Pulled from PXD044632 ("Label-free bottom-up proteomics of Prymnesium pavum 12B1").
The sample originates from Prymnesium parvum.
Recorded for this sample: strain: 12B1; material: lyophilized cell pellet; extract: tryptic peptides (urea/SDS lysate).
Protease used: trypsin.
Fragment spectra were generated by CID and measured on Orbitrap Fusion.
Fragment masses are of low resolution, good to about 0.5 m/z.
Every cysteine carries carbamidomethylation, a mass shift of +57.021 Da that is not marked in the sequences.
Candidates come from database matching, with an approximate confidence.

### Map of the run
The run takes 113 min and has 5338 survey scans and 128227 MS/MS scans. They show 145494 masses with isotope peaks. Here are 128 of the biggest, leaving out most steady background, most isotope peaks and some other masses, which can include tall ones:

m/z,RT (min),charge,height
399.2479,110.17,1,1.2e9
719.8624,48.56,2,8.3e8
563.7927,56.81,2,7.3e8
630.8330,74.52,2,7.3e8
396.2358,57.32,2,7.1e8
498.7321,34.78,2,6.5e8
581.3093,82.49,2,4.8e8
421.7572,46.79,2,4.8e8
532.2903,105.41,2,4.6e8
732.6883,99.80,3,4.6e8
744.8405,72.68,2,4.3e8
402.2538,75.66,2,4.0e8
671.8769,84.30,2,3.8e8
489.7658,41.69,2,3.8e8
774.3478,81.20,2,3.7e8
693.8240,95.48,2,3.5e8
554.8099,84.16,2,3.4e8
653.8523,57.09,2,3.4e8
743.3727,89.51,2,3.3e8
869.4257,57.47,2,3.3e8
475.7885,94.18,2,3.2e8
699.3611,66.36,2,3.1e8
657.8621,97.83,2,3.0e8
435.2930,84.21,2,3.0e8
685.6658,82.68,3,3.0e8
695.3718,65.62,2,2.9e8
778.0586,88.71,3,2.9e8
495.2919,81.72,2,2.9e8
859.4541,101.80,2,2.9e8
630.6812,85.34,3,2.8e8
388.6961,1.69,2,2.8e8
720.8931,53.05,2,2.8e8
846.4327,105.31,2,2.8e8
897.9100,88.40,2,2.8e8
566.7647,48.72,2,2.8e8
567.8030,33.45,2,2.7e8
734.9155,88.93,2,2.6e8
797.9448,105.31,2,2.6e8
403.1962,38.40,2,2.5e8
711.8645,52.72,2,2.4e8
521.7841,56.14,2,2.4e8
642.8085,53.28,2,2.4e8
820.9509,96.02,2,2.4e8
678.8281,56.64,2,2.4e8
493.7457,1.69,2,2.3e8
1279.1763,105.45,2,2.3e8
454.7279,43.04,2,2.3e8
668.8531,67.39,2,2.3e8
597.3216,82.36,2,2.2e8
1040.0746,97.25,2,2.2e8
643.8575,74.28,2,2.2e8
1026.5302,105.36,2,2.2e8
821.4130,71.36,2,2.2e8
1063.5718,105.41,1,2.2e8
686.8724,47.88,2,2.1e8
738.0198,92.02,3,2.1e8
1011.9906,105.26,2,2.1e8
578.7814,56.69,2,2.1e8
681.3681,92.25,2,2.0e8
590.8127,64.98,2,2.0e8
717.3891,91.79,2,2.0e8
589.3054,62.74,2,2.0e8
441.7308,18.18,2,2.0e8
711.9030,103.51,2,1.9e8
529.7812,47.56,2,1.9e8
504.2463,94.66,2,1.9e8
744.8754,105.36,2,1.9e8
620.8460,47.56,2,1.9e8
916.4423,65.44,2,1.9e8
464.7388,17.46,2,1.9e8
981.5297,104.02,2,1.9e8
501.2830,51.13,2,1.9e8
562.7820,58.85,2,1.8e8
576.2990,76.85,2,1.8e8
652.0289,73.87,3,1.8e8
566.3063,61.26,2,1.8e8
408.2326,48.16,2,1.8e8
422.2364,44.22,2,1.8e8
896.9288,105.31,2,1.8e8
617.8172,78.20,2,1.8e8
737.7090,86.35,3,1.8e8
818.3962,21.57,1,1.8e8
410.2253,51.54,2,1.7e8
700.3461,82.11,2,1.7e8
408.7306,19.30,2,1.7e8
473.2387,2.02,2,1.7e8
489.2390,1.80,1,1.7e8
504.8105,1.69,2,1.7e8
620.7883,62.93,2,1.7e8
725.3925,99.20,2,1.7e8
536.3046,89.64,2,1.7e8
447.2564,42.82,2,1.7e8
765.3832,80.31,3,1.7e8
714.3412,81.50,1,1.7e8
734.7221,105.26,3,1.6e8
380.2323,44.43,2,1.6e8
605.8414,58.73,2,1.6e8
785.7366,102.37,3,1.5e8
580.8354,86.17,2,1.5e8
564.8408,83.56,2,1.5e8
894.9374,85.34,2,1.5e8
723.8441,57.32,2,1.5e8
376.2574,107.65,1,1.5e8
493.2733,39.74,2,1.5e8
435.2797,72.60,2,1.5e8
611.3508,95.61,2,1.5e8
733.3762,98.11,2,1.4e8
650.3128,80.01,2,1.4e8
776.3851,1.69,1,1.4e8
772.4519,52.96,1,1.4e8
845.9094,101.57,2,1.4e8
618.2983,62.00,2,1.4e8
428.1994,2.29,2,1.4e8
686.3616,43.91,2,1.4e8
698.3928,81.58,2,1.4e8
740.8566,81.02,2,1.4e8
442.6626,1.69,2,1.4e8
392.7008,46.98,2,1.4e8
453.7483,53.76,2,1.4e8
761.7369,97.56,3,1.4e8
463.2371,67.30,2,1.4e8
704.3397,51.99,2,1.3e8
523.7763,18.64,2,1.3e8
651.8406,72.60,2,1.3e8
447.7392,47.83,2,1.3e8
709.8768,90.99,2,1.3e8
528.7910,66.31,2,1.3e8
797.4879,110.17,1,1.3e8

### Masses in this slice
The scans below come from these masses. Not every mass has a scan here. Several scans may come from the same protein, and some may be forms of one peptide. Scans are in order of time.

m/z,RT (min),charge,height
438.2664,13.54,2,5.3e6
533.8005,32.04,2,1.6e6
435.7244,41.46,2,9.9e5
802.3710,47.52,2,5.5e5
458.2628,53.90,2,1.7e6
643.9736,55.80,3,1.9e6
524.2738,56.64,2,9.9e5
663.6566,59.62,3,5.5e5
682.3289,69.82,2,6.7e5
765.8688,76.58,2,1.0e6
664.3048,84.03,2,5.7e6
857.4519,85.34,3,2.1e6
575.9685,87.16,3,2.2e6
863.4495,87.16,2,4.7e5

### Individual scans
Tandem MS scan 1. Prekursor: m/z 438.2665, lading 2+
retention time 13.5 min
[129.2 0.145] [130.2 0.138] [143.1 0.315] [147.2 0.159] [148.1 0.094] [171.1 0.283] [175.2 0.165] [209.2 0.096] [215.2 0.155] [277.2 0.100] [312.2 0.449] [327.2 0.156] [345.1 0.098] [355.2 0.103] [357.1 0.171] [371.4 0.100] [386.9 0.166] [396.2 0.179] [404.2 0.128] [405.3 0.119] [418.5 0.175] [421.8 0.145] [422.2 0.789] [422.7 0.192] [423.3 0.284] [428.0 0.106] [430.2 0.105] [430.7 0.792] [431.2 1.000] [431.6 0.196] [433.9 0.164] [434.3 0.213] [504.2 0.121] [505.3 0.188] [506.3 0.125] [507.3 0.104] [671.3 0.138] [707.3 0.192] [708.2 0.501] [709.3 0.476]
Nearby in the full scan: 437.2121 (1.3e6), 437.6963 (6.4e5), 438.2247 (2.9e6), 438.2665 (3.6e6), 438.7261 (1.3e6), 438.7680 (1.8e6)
Top candidate: no reliable match

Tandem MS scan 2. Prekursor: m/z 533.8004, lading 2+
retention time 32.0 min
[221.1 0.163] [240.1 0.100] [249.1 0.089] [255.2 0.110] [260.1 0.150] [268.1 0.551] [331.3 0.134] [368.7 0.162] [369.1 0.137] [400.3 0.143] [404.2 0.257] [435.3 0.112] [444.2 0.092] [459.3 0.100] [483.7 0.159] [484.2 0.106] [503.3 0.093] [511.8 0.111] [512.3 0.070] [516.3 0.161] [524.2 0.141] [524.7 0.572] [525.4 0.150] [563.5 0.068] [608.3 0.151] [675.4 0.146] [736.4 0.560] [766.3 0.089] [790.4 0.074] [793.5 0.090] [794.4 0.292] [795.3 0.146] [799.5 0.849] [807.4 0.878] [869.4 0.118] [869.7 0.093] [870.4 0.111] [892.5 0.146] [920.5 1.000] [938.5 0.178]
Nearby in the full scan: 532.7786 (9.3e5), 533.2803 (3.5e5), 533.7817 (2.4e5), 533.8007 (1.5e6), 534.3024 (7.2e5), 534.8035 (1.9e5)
Top candidate: (-17.03)-QRPTAAQALK
How sure: 98%
Protein: Protein kinase domain-containing protein (AB1Y20_001754, A0AB34KEG3)
Fragment assignments:
| m/z | ion |
|---|---|
| 331.3 | y3 +ALK |
| 459.3 | y4 +Q |
| 799.5 | y8 |
| 400.3 | y8²⁺ |
| 268.1 | b2 +(-17.03)-QR |
| 608.3 | b6 |
| 736.4 | b7 +Q |
| 368.7 | b7²⁺ |
| 807.4 | b8 +A |
| 404.2 | b8²⁺ |
| 920.5 | b9 +L |
| 512.3 | y5-H2O |
| 938.5 | y9-NH3 |
| 790.4 | b8-NH3 |
| 240.1 | a2 |
| 524.7 | precursor-H2O²⁺ |

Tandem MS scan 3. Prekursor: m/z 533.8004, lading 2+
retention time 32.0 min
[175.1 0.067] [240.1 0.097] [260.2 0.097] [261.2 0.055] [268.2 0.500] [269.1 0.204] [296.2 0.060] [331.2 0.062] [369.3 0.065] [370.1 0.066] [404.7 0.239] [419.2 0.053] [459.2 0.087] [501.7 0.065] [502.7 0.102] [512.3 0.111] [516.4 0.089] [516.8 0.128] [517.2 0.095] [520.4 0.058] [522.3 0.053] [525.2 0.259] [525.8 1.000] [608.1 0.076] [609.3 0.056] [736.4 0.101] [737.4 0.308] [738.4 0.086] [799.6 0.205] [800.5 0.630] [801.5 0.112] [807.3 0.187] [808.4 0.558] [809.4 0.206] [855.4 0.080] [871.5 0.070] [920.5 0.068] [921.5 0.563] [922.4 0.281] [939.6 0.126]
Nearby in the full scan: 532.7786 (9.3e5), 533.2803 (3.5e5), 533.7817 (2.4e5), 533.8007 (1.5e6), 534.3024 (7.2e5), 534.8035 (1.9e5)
Same precursor as scan 2 and at about the same time. The peaks in common include scan 2's b2, b7, b8, b9, y3, y4 and y8.
Top candidate: (-17.03)-QRPTAAQALK
How sure: 99%
Protein: Protein kinase domain-containing protein (AB1Y20_001754, A0AB34KEG3)
Fragment assignments:
| m/z | ion |
|---|---|
| 260.2 | y2 +LK |
| 331.2 | y3 +A |
| 459.2 | y4 +Q |
| 799.6 | y8 |
| 268.2 | b2 +(-17.03)-QR |
| 736.4 | b7 |
| 807.3 | b8 +A |
| 920.5 | b9 +L |
| 512.3 | y5-H2O |
| 520.4 | b5-NH3 |
| 240.1 | a2 |

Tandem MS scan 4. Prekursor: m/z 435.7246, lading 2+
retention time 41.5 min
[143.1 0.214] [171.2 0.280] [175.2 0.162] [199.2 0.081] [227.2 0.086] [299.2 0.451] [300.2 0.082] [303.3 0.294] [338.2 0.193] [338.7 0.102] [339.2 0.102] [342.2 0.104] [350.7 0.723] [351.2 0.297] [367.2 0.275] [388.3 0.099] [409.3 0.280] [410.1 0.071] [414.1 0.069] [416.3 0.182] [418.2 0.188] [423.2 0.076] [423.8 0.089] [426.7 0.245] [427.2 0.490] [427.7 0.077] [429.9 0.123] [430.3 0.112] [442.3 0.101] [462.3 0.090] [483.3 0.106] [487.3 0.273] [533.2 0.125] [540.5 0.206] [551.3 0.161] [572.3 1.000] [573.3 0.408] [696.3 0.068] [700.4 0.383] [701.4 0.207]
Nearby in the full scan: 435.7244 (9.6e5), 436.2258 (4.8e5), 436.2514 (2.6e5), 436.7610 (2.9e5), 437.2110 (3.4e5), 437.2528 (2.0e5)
Top candidate: GLQYAYR
How sure: 99%
Protein: 50S ribosomal protein L20 (AB1Y20_010451, A0AB34ISA2)
Fragment assignments:
| m/z | ion |
|---|---|
| 175.2 | y1 +R |
| 338.2 | y2 +Y |
| 409.3 | y3 +A |
| 572.3 | y4 +Y |
| 700.4 | y5 +Q |
| 350.7 | y5²⁺ |
| 171.2 | b2 +GL |
| 299.2 | b3 +Q |
| 462.3 | b4 +Y |
| 533.2 | b5 +A |
| 696.3 | b6 +Y |
| 143.1 | a2 |
| 426.7 | precursor-H2O²⁺ |
| 410.1 | y3 13C |
| 573.3 | y4 13C |
| 701.4 | y5 13C |

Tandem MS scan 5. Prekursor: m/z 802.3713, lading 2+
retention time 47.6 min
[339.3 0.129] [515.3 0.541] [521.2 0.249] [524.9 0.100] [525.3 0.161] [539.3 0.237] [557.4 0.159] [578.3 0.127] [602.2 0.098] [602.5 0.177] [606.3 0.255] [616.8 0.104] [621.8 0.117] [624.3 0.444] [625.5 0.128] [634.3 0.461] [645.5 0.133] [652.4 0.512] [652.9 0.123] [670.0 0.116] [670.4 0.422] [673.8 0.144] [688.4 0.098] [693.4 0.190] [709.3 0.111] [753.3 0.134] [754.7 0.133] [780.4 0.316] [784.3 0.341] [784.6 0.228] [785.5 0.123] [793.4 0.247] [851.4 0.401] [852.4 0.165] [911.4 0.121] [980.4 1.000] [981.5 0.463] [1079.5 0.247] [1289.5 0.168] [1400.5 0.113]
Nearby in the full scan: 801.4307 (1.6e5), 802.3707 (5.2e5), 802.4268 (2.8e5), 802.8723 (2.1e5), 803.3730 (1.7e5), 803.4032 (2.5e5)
Top candidate: GEAGPLVEASDSSAEGK
How sure: 99%
Protein: ACB domain-containing protein (AB1Y20_017153, A0AB34IBQ0)
Fragment assignments:
| m/z | ion |
|---|---|
| 578.3 | y6 |
| 693.4 | y7 +D |
| 780.4 | y8 +S |
| 851.4 | y9 +A |
| 980.4 | y10 +E |
| 1079.5 | y11 +V |
| 645.5 | y13²⁺ +PL |
| 673.8 | y14²⁺ +G |
| 709.3 | y15²⁺ +A |
| 525.3 | b6 |
| 624.3 | b7 +V |
| 753.3 | b8 +E |
| 911.4 | b10 +AS |
| 1400.5 | b15 |
| 606.3 | b7-H2O |
| 793.4 | precursor-H2O²⁺ |
| 625.5 | b7 13C |
| 852.4 | y9 13C |
| 981.5 | y10 13C |

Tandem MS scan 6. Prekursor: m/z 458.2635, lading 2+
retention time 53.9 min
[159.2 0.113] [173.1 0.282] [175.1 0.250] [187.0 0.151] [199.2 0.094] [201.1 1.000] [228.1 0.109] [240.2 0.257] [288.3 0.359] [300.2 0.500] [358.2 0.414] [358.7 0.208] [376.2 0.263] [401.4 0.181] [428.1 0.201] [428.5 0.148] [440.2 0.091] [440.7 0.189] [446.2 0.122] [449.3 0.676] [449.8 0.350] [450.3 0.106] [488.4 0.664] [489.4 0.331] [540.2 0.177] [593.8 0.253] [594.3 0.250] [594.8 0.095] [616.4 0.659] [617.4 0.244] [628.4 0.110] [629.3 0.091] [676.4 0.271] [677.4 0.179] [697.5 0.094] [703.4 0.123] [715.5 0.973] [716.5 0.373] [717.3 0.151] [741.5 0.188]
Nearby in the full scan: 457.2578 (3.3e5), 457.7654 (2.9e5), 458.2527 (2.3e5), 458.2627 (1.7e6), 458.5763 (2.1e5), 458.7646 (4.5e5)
Top candidate: AEVQSLLR
How sure: 99%
Protein: PDZ domain-containing protein (AB1Y20_005704, A0AB34J0D3)
Fragment assignments:
| m/z | ion |
|---|---|
| 175.1 | y1 +R |
| 288.3 | y2 +L |
| 401.4 | y3 +L |
| 488.4 | y4 +S |
| 616.4 | y5 +Q |
| 715.5 | y6 +V |
| 358.2 | y6²⁺ |
| 201.1 | b2 +AE |
| 300.2 | b3 +V |
| 428.1 | b4 +Q |
| 628.4 | b6 +SL |
| 741.5 | b7 +L |
| 697.5 | y6-H2O |
| 173.1 | a2 |
| 449.3 | precursor-H2O²⁺ |
| 617.4 | y5 13C |
| 716.5 | y6 13C |

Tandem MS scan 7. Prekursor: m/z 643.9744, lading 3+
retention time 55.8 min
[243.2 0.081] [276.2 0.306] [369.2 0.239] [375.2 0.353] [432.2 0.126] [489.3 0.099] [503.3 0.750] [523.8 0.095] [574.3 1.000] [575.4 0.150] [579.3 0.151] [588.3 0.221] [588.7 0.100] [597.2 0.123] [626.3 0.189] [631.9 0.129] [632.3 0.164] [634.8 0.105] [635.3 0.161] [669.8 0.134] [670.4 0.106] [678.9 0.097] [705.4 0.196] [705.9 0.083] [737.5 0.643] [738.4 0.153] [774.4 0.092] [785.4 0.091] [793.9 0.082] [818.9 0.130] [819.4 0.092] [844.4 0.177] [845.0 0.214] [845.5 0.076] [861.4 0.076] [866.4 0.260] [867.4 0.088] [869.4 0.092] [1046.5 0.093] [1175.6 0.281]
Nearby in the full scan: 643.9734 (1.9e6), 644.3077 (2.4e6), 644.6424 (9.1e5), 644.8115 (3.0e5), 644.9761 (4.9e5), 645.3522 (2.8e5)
Top candidate: ELTYKEDGQEYAQVTR
How sure: 99%
Protein: Eukaryotic translation initiation factor 4C (AB1Y20_012736, A0AB34IIQ7)
Fragment assignments:
| m/z | ion |
|---|---|
| 276.2 | y2 +TR |
| 375.2 | y3 +V |
| 503.3 | y4 +Q |
| 574.3 | y5 +A |
| 737.5 | y6 +Y |
| 369.2 | y6²⁺ |
| 866.4 | y7 +E |
| 793.9 | y13²⁺ |
| 844.4 | y14²⁺ +T |
| 243.2 | b2 +EL |
| 635.3 | b5 +TYK |
| 597.2 | b10²⁺ |
| 678.9 | b11²⁺ +Y |
| 861.4 | b7-H2O |
| 1046.5 | b9-H2O |
| 588.3 | b10-H2O²⁺ |
| 669.8 | b11-H2O²⁺ |
| 705.4 | b12-H2O²⁺ |
| 818.9 | b14-H2O²⁺ |
| 869.4 | b15-H2O²⁺ |
| 523.8 | b9-H2O²⁺ or y13-H2O³⁺ |
| 575.4 | y5 13C |
| 738.4 | y6 13C |
| 867.4 | y7 13C |

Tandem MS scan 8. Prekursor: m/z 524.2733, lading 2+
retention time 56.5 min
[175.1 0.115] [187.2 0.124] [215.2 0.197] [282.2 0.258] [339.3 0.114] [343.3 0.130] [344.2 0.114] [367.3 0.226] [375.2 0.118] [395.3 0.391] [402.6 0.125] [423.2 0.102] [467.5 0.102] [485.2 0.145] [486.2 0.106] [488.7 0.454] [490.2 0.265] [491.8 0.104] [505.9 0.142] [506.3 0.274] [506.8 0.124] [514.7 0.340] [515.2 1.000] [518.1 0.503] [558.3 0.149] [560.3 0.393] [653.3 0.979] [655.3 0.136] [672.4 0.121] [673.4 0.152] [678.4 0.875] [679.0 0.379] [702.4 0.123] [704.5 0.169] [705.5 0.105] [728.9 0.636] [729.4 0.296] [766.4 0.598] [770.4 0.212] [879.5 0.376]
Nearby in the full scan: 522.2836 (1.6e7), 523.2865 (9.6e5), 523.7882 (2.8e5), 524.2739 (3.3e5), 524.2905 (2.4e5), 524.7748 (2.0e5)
Top candidate: APLLYDAER
How sure: 99%
Protein: Uncharacterized protein (AB1Y20_011545, A0AB34IG87)
Fragment assignments:
| m/z | ion |
|---|---|
| 175.1 | y1 +R |
| 375.2 | y3 +AE |
| 490.2 | y4 +D |
| 653.3 | y5 +Y |
| 766.4 | y6 +L |
| 879.5 | y7 +L |
| 488.7 | y8²⁺ +P |
| 282.2 | b3 +APL |
| 395.3 | b4 +L |
| 558.3 | b5 +Y |
| 673.4 | b6 +D |
| 655.3 | b6-H2O |
| 367.3 | a4 |
| 515.2 | precursor-H2O²⁺ |

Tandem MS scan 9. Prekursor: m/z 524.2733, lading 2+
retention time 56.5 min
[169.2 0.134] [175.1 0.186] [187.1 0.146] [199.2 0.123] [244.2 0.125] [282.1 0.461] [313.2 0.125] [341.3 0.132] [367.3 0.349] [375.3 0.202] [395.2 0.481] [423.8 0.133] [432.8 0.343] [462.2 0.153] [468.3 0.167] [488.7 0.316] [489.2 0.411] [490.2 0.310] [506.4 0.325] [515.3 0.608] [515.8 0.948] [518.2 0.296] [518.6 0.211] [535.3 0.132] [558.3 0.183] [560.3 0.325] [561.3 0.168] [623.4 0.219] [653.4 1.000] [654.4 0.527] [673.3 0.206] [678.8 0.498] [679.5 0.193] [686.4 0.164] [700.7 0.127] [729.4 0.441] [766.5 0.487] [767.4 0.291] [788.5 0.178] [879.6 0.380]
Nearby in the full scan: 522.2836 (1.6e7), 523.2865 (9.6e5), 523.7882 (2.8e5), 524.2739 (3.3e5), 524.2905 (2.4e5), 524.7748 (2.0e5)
The same precursor as scan 8 and at about the same time. The peaks in common include that scan's b5, b6, y1, y3, y4, y5, y6 and y7.
Top candidate: APLLYDAER
How sure: 99%
Protein: Uncharacterized protein (AB1Y20_011545, A0AB34IG87)
Fragment assignments:
| m/z | ion |
|---|---|
| 175.1 | y1 +R |
| 375.3 | y3 +AE |
| 490.2 | y4 +D |
| 653.4 | y5 +Y |
| 766.5 | y6 +L |
| 879.6 | y7 +L |
| 489.2 | y8²⁺ +P |
| 169.2 | b2 +AP |
| 282.1 | b3 +L |
| 395.2 | b4 +L |
| 558.3 | b5 +Y |
| 673.3 | b6 +D |
| 515.3 | precursor-H2O²⁺ |
| 654.4 | y5 13C |
| 767.4 | y6 13C |

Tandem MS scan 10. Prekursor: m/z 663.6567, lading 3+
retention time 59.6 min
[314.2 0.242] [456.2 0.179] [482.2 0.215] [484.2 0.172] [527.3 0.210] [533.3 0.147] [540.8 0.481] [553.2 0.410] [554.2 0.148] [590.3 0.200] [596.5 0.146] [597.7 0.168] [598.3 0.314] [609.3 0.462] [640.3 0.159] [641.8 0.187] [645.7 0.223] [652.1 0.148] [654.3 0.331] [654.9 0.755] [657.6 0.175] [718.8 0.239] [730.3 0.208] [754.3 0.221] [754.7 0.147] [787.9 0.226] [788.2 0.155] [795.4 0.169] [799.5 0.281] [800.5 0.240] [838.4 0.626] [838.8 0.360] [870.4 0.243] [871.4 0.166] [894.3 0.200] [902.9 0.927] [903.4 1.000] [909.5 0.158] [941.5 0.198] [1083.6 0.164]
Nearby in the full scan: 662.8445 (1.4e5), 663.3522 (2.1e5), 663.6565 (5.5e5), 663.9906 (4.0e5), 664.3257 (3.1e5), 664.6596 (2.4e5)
Top candidate: ALETDELHREEIASYGR
How sure: 99%
Protein: PDZ domain-containing protein (AB1Y20_005704, A0AB34J0D3)
Fragment assignments:
| m/z | ion |
|---|---|
| 482.2 | y4 |
| 553.2 | y5 +A |
| 795.4 | y7 +EI |
| 540.8 | y9²⁺ +RE |
| 609.3 | y10²⁺ +H |
| 730.3 | y12²⁺ +EL |
| 787.9 | y13²⁺ +D |
| 838.4 | y14²⁺ +T |
| 902.9 | y15²⁺ +E |
| 640.3 | y16³⁺ +L |
| 314.2 | b3 +ALE |
| 909.5 | b8 |
| 533.3 | b9²⁺ +R |
| 597.7 | b10²⁺ +E |
| 718.8 | b12²⁺ +EI |
| 754.7 | b13²⁺ +A |
| 870.4 | b15-H2O²⁺ |
| 554.2 | y5 13C |

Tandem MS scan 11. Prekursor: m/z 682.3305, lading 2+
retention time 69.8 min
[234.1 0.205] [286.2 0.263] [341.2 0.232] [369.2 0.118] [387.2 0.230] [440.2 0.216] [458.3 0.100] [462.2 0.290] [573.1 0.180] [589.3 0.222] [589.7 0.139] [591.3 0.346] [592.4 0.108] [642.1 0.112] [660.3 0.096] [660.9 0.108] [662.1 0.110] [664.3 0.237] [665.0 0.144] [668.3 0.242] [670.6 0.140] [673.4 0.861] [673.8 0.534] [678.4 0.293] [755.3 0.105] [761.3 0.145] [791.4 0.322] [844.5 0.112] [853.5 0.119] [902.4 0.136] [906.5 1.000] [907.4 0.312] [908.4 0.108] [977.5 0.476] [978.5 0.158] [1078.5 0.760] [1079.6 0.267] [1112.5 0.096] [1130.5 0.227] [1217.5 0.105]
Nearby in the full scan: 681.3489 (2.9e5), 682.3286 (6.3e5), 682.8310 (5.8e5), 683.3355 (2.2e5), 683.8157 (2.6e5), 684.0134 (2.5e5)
Top candidate: GEVTADLSEDLSK
How sure: 99%
Protein: 50S ribosomal protein L20 (AB1Y20_010451, A0AB34ISA2)
Fragment assignments:
| m/z | ion |
|---|---|
| 234.1 | y2 +SK |
| 462.2 | y4 +DL |
| 591.3 | y5 +E |
| 678.4 | y6 +S |
| 791.4 | y7 +L |
| 906.5 | y8 +D |
| 977.5 | y9 +A |
| 1078.5 | y10 +T |
| 589.3 | y11²⁺ +V |
| 286.2 | b3 +GEV |
| 387.2 | b4 +T |
| 458.3 | b5 +A |
| 573.1 | b6 +D |
| 902.4 | b9 +LSE |
| 1130.5 | b11 +DL |
| 1217.5 | b12 +S |
| 660.3 | y6-H2O |
| 369.2 | b4-H2O |
| 440.2 | b5-H2O |
| 668.3 | b7-H2O |
| 755.3 | b8-H2O |
| 1112.5 | b11-H2O |
| 673.4 | precursor-H2O²⁺ |
| 592.4 | y5 13C |
| 907.4 | y8 13C |
| 978.5 | y9 13C |
| 1079.6 | y10 13C |

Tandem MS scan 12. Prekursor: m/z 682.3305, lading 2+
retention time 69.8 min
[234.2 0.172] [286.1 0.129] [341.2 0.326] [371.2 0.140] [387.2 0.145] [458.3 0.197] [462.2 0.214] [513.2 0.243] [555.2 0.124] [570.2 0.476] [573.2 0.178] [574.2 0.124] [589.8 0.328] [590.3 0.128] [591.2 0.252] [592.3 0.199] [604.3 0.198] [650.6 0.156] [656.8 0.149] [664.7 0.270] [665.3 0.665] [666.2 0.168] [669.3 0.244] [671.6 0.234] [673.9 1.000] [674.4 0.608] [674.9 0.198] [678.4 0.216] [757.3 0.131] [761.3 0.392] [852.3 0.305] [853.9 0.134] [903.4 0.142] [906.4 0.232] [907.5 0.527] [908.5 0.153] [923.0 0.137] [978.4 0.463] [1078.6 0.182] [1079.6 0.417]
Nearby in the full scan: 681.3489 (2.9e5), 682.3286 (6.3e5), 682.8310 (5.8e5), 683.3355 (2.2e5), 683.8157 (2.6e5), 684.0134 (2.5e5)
The same precursor as scan 11 and at about the same time. The peaks in common include that scan's b5, b6, y2, y4, y5, y6, y8 and y10.
Top candidate: GEVTADLSEDLSK
How sure: 99%
Protein: 50S ribosomal protein L20 (AB1Y20_010451, A0AB34ISA2)
Fragment assignments:
| m/z | ion |
|---|---|
| 234.2 | y2 +SK |
| 462.2 | y4 +DL |
| 591.2 | y5 +E |
| 678.4 | y6 +S |
| 906.4 | y8 +DL |
| 1078.6 | y10 +TA |
| 589.8 | y11²⁺ +V |
| 286.1 | b3 +GEV |
| 387.2 | b4 +T |
| 458.3 | b5 +A |
| 573.2 | b6 +D |
| 555.2 | b6-H2O |

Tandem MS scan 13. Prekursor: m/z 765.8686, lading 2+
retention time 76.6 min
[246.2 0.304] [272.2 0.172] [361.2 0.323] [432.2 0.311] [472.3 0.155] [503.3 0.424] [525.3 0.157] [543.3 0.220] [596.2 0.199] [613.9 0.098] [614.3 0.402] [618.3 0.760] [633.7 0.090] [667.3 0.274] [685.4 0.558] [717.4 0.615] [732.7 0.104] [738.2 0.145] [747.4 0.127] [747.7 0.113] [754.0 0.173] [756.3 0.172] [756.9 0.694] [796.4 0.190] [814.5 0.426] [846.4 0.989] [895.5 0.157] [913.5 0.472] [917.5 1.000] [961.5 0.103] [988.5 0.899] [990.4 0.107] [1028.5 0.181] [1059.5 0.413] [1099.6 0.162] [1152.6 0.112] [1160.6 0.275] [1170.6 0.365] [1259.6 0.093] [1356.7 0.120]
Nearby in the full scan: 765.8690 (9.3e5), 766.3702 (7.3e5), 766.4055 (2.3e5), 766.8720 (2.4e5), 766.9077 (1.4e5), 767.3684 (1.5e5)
Top candidate: ADLATAAAEVDAADAR
How sure: 99%
Protein: ACB domain-containing protein (AB1Y20_017153, A0AB34IBQ0)
Fragment assignments:
| m/z | ion |
|---|---|
| 246.2 | y2 +AR |
| 361.2 | y3 +D |
| 432.2 | y4 +A |
| 503.3 | y5 +A |
| 618.3 | y6 +D |
| 717.4 | y7 +V |
| 846.4 | y8 +E |
| 917.5 | y9 +A |
| 988.5 | y10 +A |
| 1059.5 | y11 +A |
| 1160.6 | y12 +T |
| 472.3 | b5 |
| 543.3 | b6 +A |
| 614.3 | b7 +A |
| 685.4 | b8 +A |
| 814.5 | b9 +E |
| 913.5 | b10 +V |
| 1028.5 | b11 +D |
| 1099.6 | b12 +A |
| 1170.6 | b13 +A |
| 1356.7 | b15 +DA |
| 525.3 | b6-H2O |
| 596.2 | b7-H2O |
| 667.3 | b8-H2O |
| 796.4 | b9-H2O |
| 895.5 | b10-H2O |
| 1152.6 | b13-H2O |
| 272.2 | a3 |
| 756.9 | precursor-H2O²⁺ |

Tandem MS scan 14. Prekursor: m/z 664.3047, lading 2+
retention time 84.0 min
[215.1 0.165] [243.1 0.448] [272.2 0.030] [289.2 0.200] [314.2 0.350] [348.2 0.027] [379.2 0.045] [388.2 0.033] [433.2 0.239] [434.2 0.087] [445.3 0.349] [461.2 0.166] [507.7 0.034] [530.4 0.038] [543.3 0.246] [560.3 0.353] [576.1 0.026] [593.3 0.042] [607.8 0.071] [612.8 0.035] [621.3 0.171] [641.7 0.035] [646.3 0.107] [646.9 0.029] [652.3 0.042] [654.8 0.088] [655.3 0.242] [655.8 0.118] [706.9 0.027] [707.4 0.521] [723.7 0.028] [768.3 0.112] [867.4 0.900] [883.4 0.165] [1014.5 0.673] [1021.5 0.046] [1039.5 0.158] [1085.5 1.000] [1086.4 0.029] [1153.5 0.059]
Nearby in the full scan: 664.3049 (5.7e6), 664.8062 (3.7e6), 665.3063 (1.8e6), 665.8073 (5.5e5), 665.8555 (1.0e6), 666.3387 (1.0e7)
Top candidate: LEAFCFDGVNR
How sure: 99%
Protein: Eukaryotic translation initiation factor 4C (AB1Y20_012736, A0AB34IIQ7)
Fragment assignments:
| m/z | ion |
|---|---|
| 289.2 | y2 +NR |
| 388.2 | y3 +V |
| 445.3 | y4 +G |
| 560.3 | y5 +D |
| 707.4 | y6 +F |
| 867.4 | y7 +C |
| 1014.5 | y8 +F |
| 507.7 | y8²⁺ |
| 1085.5 | y9 +A |
| 607.8 | y10²⁺ +E |
| 243.1 | b2 +LE |
| 314.2 | b3 +A |
| 461.2 | b4 +F |
| 621.3 | b5 +C |
| 768.3 | b6 +F |
| 883.4 | b7 +D |
| 1039.5 | b9 +GV |
| 1153.5 | b10 +N |
| 272.2 | y2-NH3 |
| 1021.5 | b9-H2O |
| 215.1 | a2 |
| 433.2 | a4 |
| 593.3 | a5 |
| 543.3 | y5-NH3 or y9²⁺ |
| 655.3 | precursor-H2O²⁺ |
| 1086.4 | y9 13C |

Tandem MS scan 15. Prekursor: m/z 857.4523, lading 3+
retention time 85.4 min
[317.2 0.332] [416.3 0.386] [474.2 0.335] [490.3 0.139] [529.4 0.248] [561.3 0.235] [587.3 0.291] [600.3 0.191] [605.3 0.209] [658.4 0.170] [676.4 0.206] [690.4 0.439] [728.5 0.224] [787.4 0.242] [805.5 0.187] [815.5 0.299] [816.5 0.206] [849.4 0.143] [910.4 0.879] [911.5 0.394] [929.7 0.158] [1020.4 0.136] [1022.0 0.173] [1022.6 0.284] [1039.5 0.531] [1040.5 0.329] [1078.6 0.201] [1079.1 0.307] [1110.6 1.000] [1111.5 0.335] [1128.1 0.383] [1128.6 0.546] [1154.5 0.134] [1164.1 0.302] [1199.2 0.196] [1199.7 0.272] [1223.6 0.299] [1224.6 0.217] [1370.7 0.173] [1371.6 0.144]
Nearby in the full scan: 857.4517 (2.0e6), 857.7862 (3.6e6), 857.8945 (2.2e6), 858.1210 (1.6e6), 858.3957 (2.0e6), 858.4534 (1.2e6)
Top candidate: AFVESNPDAKPQSTVALSQALVAAR
How sure: 90%
Protein: PDZ domain-containing protein (AB1Y20_005704, A0AB34J0D3)
Fragment assignments:
| m/z | ion |
|---|---|
| 317.2 | y3 +AAR |
| 416.3 | y4 +V |
| 529.4 | y5 +L |
| 728.5 | y7 +QA |
| 815.5 | y8 +S |
| 1199.7 | y12 |
| 1078.6 | b21²⁺ |
| 1128.6 | a11 |
| 600.3 | y6 or y12²⁺ |

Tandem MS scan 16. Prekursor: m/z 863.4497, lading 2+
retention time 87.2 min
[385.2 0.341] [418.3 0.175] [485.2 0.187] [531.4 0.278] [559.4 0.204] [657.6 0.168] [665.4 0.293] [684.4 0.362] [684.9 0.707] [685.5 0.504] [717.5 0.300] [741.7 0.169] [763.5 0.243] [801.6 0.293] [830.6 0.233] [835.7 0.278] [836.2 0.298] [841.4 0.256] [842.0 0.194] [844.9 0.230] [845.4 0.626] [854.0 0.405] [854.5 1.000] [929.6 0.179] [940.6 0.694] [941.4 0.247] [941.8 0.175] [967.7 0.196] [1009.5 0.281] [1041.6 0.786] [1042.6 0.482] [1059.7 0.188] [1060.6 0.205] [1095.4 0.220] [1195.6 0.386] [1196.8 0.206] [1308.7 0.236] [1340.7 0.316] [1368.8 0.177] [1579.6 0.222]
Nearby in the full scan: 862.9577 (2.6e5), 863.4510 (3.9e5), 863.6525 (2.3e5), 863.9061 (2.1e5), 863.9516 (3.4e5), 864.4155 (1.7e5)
Top candidate: SLEAETQHLADLSALK
How sure: 99%
Protein: ACB domain-containing protein (AB1Y20_017153, A0AB34IBQ0)
Fragment assignments:
| m/z | ion |
|---|---|
| 418.3 | y4 |
| 531.4 | y5 +L |
| 717.5 | y7 +AD |
| 830.6 | y8 +L |
| 967.7 | y9 +H |
| 763.5 | y14²⁺ |
| 1009.5 | b9 |
| 1195.6 | b11 +AD |
| 1308.7 | b12 +L |
| 854.5 | precursor-H2O²⁺ |

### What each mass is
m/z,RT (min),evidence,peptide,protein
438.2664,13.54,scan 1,unlabelled,-
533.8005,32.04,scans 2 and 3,(-17.03)-QRPTAAQALK,Protein kinase domain-containing protein (A0AB34KEG3)
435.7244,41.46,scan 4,GLQYAYR,50S ribosomal protein L20 (A0AB34ISA2)
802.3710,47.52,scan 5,GEAGPLVEASDSSAEGK,ACB domain-containing protein (A0AB34IBQ0)
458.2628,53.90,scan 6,AEVQSLLR,PDZ domain-containing protein (A0AB34J0D3)
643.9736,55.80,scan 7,ELTYKEDGQEYAQVTR,Eukaryotic translation initiation factor 4C (A0AB34IIQ7)
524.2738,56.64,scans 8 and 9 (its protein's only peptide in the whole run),APLLYDAER,Uncharacterized protein (A0AB34IG87) (rests on one peptide)
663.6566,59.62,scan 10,ALETDELHREEIASYGR,PDZ domain-containing protein (A0AB34J0D3)
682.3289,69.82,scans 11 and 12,GEVTADLSEDLSK,50S ribosomal protein L20 (A0AB34ISA2)
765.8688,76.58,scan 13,ADLATAAAEVDAADAR,ACB domain-containing protein (A0AB34IBQ0)
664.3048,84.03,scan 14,LEAFCFDGVNR,Eukaryotic translation initiation factor 4C (A0AB34IIQ7)
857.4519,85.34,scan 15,AFVESNPDAKPQSTVALSQALVAAR,PDZ domain-containing protein (A0AB34J0D3)
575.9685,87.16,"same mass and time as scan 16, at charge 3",SLEAETQHLADLSALK,ACB domain-containing protein (A0AB34IBQ0)
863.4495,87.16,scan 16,SLEAETQHLADLSALK,ACB domain-containing protein (A0AB34IBQ0)

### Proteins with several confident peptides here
- Scans 4, 11 and 12: 2 peptides of 50S ribosomal protein L20 (AB1Y20_010451, A0AB34ISA2). These scans cover residues 32-38 and 170-182 of its 204 residues.
- Scans 5, 13 and 16: 3 peptides of ACB domain-containing protein (AB1Y20_017153, A0AB34IBQ0). These scans cover residues 189-205, 263-278 and 297-312 of its 330 residues.
- Scans 6, 10 and 15: 3 peptides of PDZ domain-containing protein (AB1Y20_005704, A0AB34J0D3). These scans cover residues 283-290, 394-410 and 531-555 of its 642 residues.
- Scans 7 and 14: 2 peptides of Eukaryotic translation initiation factor 4C (AB1Y20_012736, A0AB34IIQ7). These scans cover residues 25-40 and 47-57 of its 147 residues.